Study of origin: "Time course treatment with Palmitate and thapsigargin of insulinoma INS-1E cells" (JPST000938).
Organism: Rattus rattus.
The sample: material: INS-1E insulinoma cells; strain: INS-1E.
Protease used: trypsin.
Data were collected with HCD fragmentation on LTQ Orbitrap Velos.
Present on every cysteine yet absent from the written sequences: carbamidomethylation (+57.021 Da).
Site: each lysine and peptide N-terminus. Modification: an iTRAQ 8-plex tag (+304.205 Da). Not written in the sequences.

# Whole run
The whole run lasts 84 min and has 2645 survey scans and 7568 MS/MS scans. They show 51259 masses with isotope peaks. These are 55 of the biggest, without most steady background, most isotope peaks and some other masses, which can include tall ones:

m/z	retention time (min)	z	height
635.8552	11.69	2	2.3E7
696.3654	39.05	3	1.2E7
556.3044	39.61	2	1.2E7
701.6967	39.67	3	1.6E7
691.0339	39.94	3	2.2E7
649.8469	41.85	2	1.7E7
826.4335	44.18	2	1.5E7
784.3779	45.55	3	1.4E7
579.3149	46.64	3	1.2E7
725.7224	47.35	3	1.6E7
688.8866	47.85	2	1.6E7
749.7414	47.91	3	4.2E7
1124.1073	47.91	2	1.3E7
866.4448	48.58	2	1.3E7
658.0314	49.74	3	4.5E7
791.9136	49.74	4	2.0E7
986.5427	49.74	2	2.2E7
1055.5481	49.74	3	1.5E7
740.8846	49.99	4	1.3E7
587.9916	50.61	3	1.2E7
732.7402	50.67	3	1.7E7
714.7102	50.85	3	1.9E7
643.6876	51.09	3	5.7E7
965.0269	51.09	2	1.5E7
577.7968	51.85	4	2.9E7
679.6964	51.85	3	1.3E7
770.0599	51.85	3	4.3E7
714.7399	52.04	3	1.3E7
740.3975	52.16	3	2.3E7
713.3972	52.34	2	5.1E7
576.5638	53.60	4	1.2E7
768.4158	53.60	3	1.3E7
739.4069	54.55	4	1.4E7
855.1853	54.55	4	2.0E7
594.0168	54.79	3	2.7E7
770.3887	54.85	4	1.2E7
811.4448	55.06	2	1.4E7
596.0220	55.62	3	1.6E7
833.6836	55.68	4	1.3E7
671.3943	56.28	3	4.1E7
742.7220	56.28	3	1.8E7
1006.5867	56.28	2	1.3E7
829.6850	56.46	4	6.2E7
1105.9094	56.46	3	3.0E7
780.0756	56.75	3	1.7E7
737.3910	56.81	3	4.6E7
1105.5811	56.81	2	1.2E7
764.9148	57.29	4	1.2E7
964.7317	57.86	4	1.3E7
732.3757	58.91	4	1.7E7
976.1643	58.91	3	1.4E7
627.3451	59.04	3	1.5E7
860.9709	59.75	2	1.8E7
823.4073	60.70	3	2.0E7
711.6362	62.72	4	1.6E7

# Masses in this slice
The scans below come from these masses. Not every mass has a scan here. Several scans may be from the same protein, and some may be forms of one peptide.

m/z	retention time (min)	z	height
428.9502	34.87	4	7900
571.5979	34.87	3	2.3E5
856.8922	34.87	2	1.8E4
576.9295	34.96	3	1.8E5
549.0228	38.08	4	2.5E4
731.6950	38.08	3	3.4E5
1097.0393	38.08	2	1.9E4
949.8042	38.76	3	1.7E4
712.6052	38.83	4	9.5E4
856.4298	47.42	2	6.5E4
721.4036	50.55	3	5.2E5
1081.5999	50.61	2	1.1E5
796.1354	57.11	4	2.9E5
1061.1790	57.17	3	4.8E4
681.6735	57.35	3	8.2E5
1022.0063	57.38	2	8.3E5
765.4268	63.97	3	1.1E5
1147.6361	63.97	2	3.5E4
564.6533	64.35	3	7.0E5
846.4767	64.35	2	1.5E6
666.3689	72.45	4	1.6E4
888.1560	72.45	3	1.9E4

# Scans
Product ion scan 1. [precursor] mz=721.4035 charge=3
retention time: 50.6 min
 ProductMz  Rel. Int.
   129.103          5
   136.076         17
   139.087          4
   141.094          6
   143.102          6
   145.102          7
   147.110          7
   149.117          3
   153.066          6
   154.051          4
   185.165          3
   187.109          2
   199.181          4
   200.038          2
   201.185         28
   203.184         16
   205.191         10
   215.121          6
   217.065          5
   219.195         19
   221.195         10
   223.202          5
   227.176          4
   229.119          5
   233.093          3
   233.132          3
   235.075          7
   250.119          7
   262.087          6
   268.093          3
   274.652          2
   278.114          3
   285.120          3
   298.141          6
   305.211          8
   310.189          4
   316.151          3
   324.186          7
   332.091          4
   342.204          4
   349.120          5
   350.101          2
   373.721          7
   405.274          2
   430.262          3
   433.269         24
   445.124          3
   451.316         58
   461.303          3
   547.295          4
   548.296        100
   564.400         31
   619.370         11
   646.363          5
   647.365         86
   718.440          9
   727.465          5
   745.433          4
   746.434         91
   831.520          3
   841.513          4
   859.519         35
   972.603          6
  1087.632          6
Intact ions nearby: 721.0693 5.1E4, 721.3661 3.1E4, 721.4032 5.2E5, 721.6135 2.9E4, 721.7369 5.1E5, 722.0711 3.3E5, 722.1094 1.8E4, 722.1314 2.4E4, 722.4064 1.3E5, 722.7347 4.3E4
First choice: QDVVILDSM[Oxidation]NYIK
Reliability: 99%
Assignments: b2 = 548.30 | b4 = 746.43 | b3 = 647.37 | y1 = 451.32 | b5 = 859.52 | y2 = 564.40 | b1 = 433.27 | imm(Y) = 136.08 | a3 = 619.37 | a4 = 718.44 | cleaved tag = 305.21 | int. NY-CO = 250.12 | int. SM[Oxidation] = 235.08 | int. M[Oxidation]N = 262.09 | int. LDS-H2O = 298.14 | b7 = 1087.63 | b6 = 972.60 | y3 = 727.47 | int. SM[Oxidation]-H2O = 217.07 | int. LD = 229.12 | int. SM[Oxidation]N = 349.12 | int. DSM[Oxidation]-H2O = 332.09 | int. IL-CO = 199.18 | y4 = 841.51 | int. ILD = 342.20 | int. IL = 227.18 | a5 = 831.52 | int. NY = 278.11 | int. LDS = 316.15 | int. DSM[Oxidation] = 350.10 | a1 = 405.27

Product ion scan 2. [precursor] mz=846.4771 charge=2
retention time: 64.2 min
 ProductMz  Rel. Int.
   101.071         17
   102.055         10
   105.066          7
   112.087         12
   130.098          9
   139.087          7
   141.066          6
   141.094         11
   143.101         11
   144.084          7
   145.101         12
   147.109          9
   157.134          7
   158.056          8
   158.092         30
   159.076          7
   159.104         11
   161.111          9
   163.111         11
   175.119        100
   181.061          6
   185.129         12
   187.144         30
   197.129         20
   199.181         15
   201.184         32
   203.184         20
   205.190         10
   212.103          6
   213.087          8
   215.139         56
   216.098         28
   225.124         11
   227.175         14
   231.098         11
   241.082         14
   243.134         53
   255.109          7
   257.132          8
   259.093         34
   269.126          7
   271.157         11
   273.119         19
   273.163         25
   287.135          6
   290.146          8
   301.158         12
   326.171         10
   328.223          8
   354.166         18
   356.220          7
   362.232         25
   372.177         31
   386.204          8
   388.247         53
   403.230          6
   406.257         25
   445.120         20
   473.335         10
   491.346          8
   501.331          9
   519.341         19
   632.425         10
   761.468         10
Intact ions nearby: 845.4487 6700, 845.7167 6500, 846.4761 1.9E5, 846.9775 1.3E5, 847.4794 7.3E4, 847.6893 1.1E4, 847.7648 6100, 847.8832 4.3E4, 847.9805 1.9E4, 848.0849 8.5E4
First choice: TLLEELASQLDR
Reliability: 99%
Assignments: y1 = 175.12 | int. LEE = 372.18 | y1-NH3 = 158.09 | b1 = 406.26 | b2 = 519.34 | y2-NH3 = 273.12 | int. LEE-H2O = 354.17 | imm(Q) = 101.07 | imm(R-NH3) = 112.09 | b3 = 632.43 | b4 = 761.47 | imm(E) = 102.06 | b2-H2O = 501.33 | y3-NH3 = 386.20 | a2 = 491.35 | y2 = 290.15 | int. ASQ-H2O = 269.13 | int. LLE = 356.22 | y3 = 403.23 | int. ASQ = 287.14

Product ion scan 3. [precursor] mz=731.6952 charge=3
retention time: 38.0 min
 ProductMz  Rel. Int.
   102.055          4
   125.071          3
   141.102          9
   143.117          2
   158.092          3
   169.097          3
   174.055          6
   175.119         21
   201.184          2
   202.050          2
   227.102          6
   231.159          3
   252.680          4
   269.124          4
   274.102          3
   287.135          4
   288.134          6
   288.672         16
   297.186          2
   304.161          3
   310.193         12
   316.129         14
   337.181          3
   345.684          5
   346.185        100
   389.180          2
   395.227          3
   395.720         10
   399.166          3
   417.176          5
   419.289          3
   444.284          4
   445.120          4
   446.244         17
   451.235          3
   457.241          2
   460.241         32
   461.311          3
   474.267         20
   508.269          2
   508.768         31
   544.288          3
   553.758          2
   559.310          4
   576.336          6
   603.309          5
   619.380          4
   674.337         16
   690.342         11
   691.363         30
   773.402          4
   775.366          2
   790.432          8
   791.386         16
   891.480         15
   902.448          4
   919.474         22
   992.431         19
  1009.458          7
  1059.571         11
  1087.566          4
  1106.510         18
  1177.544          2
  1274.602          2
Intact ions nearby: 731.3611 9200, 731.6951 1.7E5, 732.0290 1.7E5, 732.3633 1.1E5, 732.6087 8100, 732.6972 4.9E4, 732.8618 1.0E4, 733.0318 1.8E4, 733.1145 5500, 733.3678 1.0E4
First choice: RDDVEPAPW[Dioxidation]TSEGIER
Reliability: 90%
Assignments: b3^2 = 346.19 | b5^2 = 460.24 | b6^2 = 508.77 | b3 = 691.36 | b5 = 919.47 | y1 = 175.12 | y4 = 474.27 | y8-NH3 = 992.43 | y9 = 1106.51 | b3-NH3 = 674.34 | b2^2 = 288.67 | y7 = 791.39 | a5 = 891.48 | int. PW[Dioxidation] = 316.13 | a7 = 1059.57 | y6 = 690.34 | b4^2 = 395.72 | int. PA-CO = 141.10 | b4 = 790.43 | y8 = 1009.46 | int. EP = 227.10 | int. PW[Dioxidation]-CO = 288.13 | b2 = 576.34 | int. PW[Dioxidation]T = 417.18 | y5 = 603.31 | imm(E) = 102.06 | b4-NH3 = 773.40 | b5-NH3 = 902.45 | y2-NH3 = 287.14 | b2-NH3 = 559.31 | b7 = 1087.57 | b1^2 = 231.16 | b7^2 = 544.29 | y2 = 304.16 | b5-H2O^2 = 451.24 | b3-H2O^2 = 337.18 | int. PA = 169.10 | int. SEG = 274.10 | b1 = 461.31 | y1-NH3 = 158.09 | int. PW[Dioxidation]T-H2O = 399.17 | y9^2 = 553.76 | y11 = 1274.60 | y10 = 1177.54 | y4-NH3 = 457.24

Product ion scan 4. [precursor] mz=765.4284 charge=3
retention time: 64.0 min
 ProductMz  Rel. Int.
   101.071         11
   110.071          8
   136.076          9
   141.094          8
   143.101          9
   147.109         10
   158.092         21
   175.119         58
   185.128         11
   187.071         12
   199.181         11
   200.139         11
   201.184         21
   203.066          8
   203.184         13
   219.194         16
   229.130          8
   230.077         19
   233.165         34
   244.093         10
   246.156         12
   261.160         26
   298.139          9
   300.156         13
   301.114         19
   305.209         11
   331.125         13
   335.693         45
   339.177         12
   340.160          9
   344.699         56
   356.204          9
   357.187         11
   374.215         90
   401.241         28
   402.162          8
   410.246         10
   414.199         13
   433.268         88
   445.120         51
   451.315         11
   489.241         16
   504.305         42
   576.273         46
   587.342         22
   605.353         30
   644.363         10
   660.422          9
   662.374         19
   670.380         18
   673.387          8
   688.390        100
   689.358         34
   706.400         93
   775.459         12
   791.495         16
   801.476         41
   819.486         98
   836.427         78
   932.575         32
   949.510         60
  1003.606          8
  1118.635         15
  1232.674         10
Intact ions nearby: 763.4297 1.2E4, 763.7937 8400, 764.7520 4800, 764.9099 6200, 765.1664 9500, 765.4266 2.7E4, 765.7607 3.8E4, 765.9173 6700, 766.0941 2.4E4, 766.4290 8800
First choice: QATTIIADNIIFLSDQAR
Reliability: 99%
Assignments: b4-H2O = 688.39 | b5 = 819.49 | b4 = 706.40 | y3 = 374.22 | b1 = 433.27 | y7 = 836.43 | y8 = 949.51 | y1 = 175.12 | y5 = 576.27 | b2 = 504.31 | b5-H2O = 801.48 | y6 = 689.36 | int. IF-CO = 233.17 | b6 = 932.58 | b3 = 605.35 | int. IF = 261.16 | b3-H2O = 587.34 | y1-NH3 = 158.09 | int. DN = 230.08 | int. ADN = 301.11 | y4 = 489.24 | a5 = 791.50 | b8 = 1118.64 | int. IAD = 300.16 | int. IADN = 414.20 | int. SDQ = 331.13 | y2 = 246.16 | int. AD = 187.07 | cleaved tag = 305.21 | imm(Q) = 101.07 | int. IA = 185.13 | y3-NH3 = 357.19 | int. DQ = 244.09 | b9 = 1232.67 | y3-H2O = 356.20 | b7 = 1003.61 | int. SD = 203.07 | int. SDQA = 402.16 | y2-NH3 = 229.13

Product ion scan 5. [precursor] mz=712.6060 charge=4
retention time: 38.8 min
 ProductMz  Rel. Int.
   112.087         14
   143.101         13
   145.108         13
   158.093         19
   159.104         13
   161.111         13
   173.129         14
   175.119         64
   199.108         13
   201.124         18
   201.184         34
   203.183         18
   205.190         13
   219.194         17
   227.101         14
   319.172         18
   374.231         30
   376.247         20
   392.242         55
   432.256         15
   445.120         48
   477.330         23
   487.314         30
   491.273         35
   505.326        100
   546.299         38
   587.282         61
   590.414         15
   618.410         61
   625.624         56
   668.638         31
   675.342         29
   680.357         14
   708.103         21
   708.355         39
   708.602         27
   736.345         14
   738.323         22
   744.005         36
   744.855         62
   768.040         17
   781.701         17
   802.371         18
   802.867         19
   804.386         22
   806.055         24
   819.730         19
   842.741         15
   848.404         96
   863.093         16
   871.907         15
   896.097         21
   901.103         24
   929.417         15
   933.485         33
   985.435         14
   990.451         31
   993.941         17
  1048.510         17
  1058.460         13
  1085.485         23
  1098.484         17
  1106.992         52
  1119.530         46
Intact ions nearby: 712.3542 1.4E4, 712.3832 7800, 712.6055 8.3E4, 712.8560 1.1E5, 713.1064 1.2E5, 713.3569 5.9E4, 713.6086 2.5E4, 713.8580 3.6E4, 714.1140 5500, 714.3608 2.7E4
First choice: SLLPEEDRDNVREGEEENLGSR
Reliability: 99%
Assignments: b2 = 505.33 | y1 = 175.12 | y13^2 = 744.86 | y15^3 = 587.28 | b3 = 618.41 | y16^3 = 625.62 | b1 = 392.24 | y19-NH3^2 = 1106.99 | prec-NH3^4 = 708.36 | y5 = 546.30 | y19^3 = 744.01 | y17^3 = 668.64 | y9 = 990.45 | b2-H2O = 487.31 | y6 = 675.34 | prec-NH3^4 13C = 708.60 | b18^3 = 806.06 | a2 = 477.33 | y7 = 804.39 | prec-H2O^4 = 708.10 | y1-NH3 = 158.09 | y14^2 13C = 802.87 | y3 = 319.17 | y14^2 = 802.37 | y17-NH3^2 = 993.94 | b17^3 = 768.04 | y20^3 = 781.70 | y4 = 432.26 | y16-NH3^2 = 929.42 | a3 = 590.41 | y15-NH3^2 = 871.91 | int. PE = 227.10 | imm(R-NH3) = 112.09 | b9^2 = 680.36 | y13-NH3^2 = 736.35 | int. PE-CO = 199.11 | y18-NH3^2 = 1058.46

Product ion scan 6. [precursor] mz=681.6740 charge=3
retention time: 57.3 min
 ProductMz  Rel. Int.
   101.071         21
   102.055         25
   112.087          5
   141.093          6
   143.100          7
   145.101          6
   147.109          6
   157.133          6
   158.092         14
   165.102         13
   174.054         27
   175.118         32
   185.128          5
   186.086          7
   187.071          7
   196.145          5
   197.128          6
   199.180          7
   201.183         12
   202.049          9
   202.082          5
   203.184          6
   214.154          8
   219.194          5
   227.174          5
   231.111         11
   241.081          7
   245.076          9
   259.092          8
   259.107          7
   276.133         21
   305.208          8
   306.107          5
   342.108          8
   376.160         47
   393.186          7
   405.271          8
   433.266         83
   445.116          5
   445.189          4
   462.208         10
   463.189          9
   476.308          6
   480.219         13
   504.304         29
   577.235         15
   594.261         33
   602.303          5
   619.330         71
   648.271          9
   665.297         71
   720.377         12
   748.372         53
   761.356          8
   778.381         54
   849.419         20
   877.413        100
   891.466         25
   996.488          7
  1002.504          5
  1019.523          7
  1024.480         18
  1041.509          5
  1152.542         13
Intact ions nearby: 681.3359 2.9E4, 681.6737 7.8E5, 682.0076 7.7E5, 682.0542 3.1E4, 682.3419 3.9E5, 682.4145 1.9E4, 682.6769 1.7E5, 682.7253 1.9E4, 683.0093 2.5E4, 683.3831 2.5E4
First choice: QADEEFQILANSW[Dioxidation]R
Reliability: 90%
Assignments: b5 = 877.41 | b1 = 433.27 | y5 = 665.30 | b3 = 619.33 | y6 = 778.38 | b4 = 748.37 | y2-NH3 = 376.16 | y4 = 594.26 | y1 = 175.12 | b2 = 504.30 | y7 = 891.47 | imm(E) = 102.06 | int. FQ = 276.13 | imm(Q) = 101.07 | a5 = 849.42 | b6 = 1024.48 | y4-NH3 = 577.24 | y1-NH3 = 158.09 | b7 = 1152.54 | y3 = 480.22 | a4 = 720.38 | y3-H2O = 462.21 | y3-NH3 = 463.19 | y5-NH3 = 648.27 | int. DE = 245.08 | a1 = 405.27 | y6-NH3 = 761.36 | cleaved tag = 305.21 | int. EE = 259.09 | int. AD = 187.07 | a6 = 996.49 | int. IL-CO = 199.18 | int. EE-H2O = 241.08 | int. AN = 186.09 | y8 = 1019.52 | y2 = 393.19 | int. LA-CO = 157.13 | a2 = 476.31 | imm(R-NH3) = 112.09 | int. SW[Dioxidation] = 306.11 | int. LA = 185.13 | int. NS = 202.08 | int. IL = 227.17 | b3-NH3 = 602.30 | y8-NH3 = 1002.50

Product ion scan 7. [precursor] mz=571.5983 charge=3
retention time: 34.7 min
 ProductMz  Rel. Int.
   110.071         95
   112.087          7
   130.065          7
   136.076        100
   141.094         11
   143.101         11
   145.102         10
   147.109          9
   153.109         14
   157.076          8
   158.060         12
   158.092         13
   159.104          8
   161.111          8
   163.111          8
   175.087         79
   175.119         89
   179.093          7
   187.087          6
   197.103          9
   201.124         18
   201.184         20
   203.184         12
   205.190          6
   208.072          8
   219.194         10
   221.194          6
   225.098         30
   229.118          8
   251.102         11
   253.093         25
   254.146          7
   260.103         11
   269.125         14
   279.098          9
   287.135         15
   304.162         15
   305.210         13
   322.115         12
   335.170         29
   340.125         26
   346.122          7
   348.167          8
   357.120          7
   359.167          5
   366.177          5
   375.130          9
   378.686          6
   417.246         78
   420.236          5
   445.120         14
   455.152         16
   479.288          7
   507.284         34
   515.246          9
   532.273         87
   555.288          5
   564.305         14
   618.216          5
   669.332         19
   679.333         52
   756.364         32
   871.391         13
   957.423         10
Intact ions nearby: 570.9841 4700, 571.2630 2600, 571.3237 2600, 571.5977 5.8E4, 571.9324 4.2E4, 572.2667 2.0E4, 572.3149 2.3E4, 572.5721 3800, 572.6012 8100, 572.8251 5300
First choice: W[Oxidation]GDYDSHDIER
Reliability: 90%
Assignments: imm(Y) = 136.08 | imm(H) = 110.07 | y1 = 175.12 | y4 = 532.27 | y3 = 417.25 | b3 = 679.33 | b1 = 507.28 | y6 = 756.36 | int. SH = 225.10 | y5^2 = 335.17 | int. DSH = 340.13 | int. HD = 253.09 | y5 = 669.33 | int. DI-CO = 201.12 | int. DSHD = 455.15 | y2-NH3 = 287.14 | y2 = 304.16 | b2 = 564.31 | y1-NH3 = 158.09 | y7 = 871.39 | cleaved tag = 305.21 | int. DSH-H2O = 322.12 | int. DY-CO = 251.10 | b5 = 957.42 | int. SH-CO = 197.10 | int. DY = 279.10 | y4-NH3 = 515.25 | int. DI = 229.12 | a1 = 479.29 | imm(R-NH3) = 112.09 | y6^2 = 378.69 | int. HDI = 366.18

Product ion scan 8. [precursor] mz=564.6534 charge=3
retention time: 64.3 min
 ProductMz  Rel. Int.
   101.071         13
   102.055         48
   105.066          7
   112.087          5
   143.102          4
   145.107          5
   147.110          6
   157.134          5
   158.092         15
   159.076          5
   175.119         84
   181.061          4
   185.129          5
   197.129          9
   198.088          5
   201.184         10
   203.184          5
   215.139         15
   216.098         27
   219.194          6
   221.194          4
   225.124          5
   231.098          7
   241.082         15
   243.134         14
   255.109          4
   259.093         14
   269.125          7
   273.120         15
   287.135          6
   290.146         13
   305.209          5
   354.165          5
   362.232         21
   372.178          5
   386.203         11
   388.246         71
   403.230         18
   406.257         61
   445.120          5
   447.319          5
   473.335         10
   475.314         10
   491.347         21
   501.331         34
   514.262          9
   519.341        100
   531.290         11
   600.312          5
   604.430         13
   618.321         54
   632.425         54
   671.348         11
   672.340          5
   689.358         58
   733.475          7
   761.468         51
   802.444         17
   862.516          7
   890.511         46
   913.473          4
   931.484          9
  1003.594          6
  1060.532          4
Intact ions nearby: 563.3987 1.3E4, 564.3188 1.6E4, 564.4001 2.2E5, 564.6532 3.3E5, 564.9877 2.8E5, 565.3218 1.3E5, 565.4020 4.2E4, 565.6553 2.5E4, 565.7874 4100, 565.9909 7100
The same neutral mass as scan 2, in a different charge state and at about the same time. Recurring here: scan 2's b1, b2, b3, b4, y1, y2 and y3.
First choice: TLLEELASQLDR
Reliability: 99%
Assignments: b2 = 519.34 | y1 = 175.12 | b1 = 406.26 | y6 = 689.36 | b3 = 632.43 | y5 = 618.32 | b4 = 761.47 | imm(E) = 102.06 | b5 = 890.51 | b2-H2O = 501.33 | int. SQ = 216.10 | a2 = 491.35 | y3 = 403.23 | y7 = 802.44 | int. LE-CO = 215.14 | y2-NH3 = 273.12 | y1-NH3 = 158.09 | int. EE-H2O = 241.08 | int. LE = 243.13 | int. EE = 259.09 | a3 = 604.43 | y2 = 290.15 | imm(Q) = 101.07 | y4 = 531.29 | y3-NH3 = 386.20 | y6-H2O = 671.35 | y8 = 931.48 | y4-NH3 = 514.26 | int. EE-CO = 231.10 | int. ASQ-H2O = 269.13 | a5 = 862.52 | a4 = 733.48 | b6 = 1003.59 | int. ASQ = 287.14 | imm(R-NH3) = 112.09 | y5-H2O = 600.31 | int. AS = 159.08 | int. LEE-H2O = 354.17 | int. LE-H2O = 225.12 | int. LEE = 372.18 | y6-NH3 = 672.34 | cleaved tag = 305.21 | int. LA-CO = 157.13 | int. SQ-H2O = 198.09 | int. LA = 185.13 | y9 = 1060.53 | y8-H2O = 913.47

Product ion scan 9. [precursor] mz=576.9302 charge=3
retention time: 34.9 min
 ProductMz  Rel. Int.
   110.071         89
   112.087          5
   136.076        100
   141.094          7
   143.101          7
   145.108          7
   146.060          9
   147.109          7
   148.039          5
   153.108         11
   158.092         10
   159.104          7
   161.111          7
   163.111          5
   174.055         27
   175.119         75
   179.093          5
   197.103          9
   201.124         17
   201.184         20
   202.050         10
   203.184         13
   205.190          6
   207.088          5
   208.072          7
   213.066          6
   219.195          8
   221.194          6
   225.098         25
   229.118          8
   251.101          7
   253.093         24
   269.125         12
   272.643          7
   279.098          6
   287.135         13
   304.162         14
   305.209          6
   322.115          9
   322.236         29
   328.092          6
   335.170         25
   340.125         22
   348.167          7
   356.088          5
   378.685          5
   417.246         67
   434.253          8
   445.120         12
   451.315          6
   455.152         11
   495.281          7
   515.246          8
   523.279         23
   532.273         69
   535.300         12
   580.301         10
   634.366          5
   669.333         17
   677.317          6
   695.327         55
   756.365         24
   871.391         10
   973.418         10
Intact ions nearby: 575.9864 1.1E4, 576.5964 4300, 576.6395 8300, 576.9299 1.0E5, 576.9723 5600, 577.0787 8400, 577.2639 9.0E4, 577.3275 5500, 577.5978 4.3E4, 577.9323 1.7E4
Compared with scan 7, this peptide measures about 16.00 Da heavier. Shared peaks include that scan's y2, y3, y4, y5, y5^2, y6, y6^2 and y7. Moved by the same mass: scan 7's b1 to 523.28, b2 to 580.30, b3 to 695.33, b5 to 973.42.
First choice: W[Dioxidation]GDYDSHDIER
Reliability: 90%
Assignments: imm(Y) = 136.08 | imm(H) = 110.07 | y1 = 175.12 | y4 = 532.27 | y3 = 417.25 | b3 = 695.33 | int. SH = 225.10 | y5^2 = 335.17 | int. HD = 253.09 | y6 = 756.37 | b1 = 523.28 | int. DSH = 340.13 | int. DI-CO = 201.12 | y5 = 669.33 | y2 = 304.16 | y2-NH3 = 287.14 | int. DSHD = 455.15 | y1-NH3 = 158.09 | b5 = 973.42 | y7 = 871.39 | b2 = 580.30 | int. SH-CO = 197.10 | int. DSH-H2O = 322.12 | int. DI = 229.12 | y4-NH3 = 515.25 | int. DY-CO = 251.10 | int. DY = 279.10 | b3-H2O = 677.32 | cleaved tag = 305.21 | y6^2 = 378.69 | imm(R-NH3) = 112.09 | int. SH-H2O = 207.09

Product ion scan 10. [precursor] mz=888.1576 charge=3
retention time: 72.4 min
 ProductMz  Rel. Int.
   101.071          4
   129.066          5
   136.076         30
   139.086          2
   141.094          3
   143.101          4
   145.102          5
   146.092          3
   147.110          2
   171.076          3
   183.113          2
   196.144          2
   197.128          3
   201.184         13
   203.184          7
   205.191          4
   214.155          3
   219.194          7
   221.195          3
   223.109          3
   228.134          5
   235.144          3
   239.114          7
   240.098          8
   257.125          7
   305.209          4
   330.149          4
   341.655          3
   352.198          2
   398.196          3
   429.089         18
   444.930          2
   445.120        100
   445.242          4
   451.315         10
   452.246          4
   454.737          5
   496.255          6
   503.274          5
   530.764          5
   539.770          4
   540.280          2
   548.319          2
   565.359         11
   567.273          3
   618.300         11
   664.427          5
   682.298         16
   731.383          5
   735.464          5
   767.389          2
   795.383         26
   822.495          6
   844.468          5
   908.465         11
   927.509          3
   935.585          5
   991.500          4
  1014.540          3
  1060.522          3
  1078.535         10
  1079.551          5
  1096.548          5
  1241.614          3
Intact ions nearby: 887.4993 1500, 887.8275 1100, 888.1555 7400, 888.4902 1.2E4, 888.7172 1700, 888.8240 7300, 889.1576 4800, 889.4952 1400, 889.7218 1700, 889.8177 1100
First choice: M[Oxidation]DDLLTSYVQQILSAVNK
Reliability: 99%
Assignments: imm(Y) = 136.08 | b4 = 795.38 | b3 = 682.30 | b5 = 908.47 | y2 = 565.36 | b3-CH4SO = 618.30 | b7-H2O = 1078.54 | y1 = 451.32 | y5 = 822.50 | y3 = 664.43 | b2-CH4SO = 503.27 | b7 = 1096.55 | y6 = 935.59 | y4 = 735.46 | b7-H2O 13C = 1079.55 | b4-CH4SO = 731.38 | b5-CH4SO = 844.47 | b6-H2O = 991.50 | imm(Q) = 101.07 | cleaved tag = 305.21 | b1 = 452.25 | b2 = 567.27 | a4 = 767.39

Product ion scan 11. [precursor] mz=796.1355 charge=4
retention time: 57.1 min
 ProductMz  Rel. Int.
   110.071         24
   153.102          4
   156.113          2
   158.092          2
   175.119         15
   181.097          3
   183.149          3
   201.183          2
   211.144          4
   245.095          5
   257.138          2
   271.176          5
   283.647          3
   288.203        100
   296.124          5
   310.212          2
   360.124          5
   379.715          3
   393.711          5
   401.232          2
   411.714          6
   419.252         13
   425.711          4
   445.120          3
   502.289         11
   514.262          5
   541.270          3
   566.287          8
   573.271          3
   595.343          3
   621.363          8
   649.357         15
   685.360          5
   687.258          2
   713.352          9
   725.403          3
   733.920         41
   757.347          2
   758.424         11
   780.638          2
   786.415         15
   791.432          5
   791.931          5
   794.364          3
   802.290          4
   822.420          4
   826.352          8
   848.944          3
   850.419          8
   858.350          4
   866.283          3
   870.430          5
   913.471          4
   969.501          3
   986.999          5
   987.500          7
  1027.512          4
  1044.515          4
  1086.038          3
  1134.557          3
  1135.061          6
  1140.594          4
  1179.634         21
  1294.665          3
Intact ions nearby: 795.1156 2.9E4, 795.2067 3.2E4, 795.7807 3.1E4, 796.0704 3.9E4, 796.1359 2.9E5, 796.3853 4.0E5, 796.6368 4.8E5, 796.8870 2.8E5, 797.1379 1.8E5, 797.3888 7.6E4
First choice: NM[Oxidation]FHPM[Oxidation]DFEDDPLVLNEIREDLR
Reliability: 99%
Assignments: y2 = 288.20 | y12^2 = 733.92 | imm(H) = 110.07 | y1 = 175.12 | b3-CH4SO = 649.36 | b4-CH4SO = 786.42 | b1 = 419.25 | b2-CH4SO = 502.29 | b3 = 713.35 | b4 = 850.42 | b2 = 566.29 | y16^2 13C = 987.50 | y13^2 13C = 791.93 | y13^2 = 791.43 | y16^2 = 987.00 | y2-NH3 = 271.18 | a3 = 685.36 | int. PM[Oxidation] = 245.10 | int. PM[Oxidation]D = 360.12 | y4-H2O = 514.26 | b11^2 = 858.35 | y15^2 = 913.47 | b4^2 = 425.71 | a4 = 822.42 | y8-NH3 = 1027.51 | int. PL = 211.14 | y9-NH3 = 1140.59 | y14^2 = 848.94 | int. PL-CO = 183.15 | y12-NH3^2 = 725.40 | y1-NH3 = 158.09 | y6^2 = 401.23 | int. PLV = 310.21

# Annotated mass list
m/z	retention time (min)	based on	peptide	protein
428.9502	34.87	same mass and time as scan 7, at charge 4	W[Oxidation]GDYDSHDIER	Prpf8
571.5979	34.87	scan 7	W[Oxidation]GDYDSHDIER	Prpf8
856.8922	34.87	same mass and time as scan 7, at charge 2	W[Oxidation]GDYDSHDIER	Prpf8
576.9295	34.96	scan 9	W[Dioxidation]GDYDSHDIER	Prpf8
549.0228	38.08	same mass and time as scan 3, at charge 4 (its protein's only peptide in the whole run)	RDDVEPAPW[Dioxidation]TSEGIER	Uhrf2 (rests on one peptide)
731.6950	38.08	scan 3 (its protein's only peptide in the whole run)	RDDVEPAPW[Dioxidation]TSEGIER	Uhrf2 (rests on one peptide)
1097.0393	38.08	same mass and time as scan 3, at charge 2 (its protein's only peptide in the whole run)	RDDVEPAPW[Dioxidation]TSEGIER	Uhrf2 (rests on one peptide)
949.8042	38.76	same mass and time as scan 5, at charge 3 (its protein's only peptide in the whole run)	SLLPEEDRDNVREGEEENLGSR	Fhip1b (rests on one peptide)
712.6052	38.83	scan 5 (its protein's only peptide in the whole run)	SLLPEEDRDNVREGEEENLGSR	Fhip1b (rests on one peptide)
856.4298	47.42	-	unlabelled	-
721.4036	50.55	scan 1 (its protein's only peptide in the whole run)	QDVVILDSM[Oxidation]NYIK	Kti12 (rests on one peptide)
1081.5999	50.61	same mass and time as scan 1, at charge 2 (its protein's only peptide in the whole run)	QDVVILDSM[Oxidation]NYIK	Kti12 (rests on one peptide)
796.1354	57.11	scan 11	NM[Oxidation]FHPM[Oxidation]DFEDDPLVLNEIREDLR	Htatsf1
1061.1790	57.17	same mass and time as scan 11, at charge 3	NM[Oxidation]FHPM[Oxidation]DFEDDPLVLNEIREDLR	Htatsf1
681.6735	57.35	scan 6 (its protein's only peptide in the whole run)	QADEEFQILANSW[Dioxidation]R	Dolichyl-diphosphooligosaccharide--protein glycosyltransferase subunit MAGT1 (A6IV36) (rests on one peptide)
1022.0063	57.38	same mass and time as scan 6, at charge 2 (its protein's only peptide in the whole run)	QADEEFQILANSW[Dioxidation]R	Dolichyl-diphosphooligosaccharide--protein glycosyltransferase subunit MAGT1 (A6IV36) (rests on one peptide)
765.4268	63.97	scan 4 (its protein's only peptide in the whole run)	QATTIIADNIIFLSDQAR	Ssbp1 (rests on one peptide)
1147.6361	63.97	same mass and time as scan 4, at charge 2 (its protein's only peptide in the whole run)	QATTIIADNIIFLSDQAR	Ssbp1 (rests on one peptide)
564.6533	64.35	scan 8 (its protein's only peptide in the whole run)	TLLEELASQLDR	Golga4 (rests on one peptide)
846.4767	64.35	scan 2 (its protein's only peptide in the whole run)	TLLEELASQLDR	Golga4 (rests on one peptide)
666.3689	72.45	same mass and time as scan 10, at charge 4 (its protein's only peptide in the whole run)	M[Oxidation]DDLLTSYVQQILSAVNK	Myo7b (rests on one peptide)
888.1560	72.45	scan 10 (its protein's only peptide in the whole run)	M[Oxidation]DDLLTSYVQQILSAVNK	Myo7b (rests on one peptide)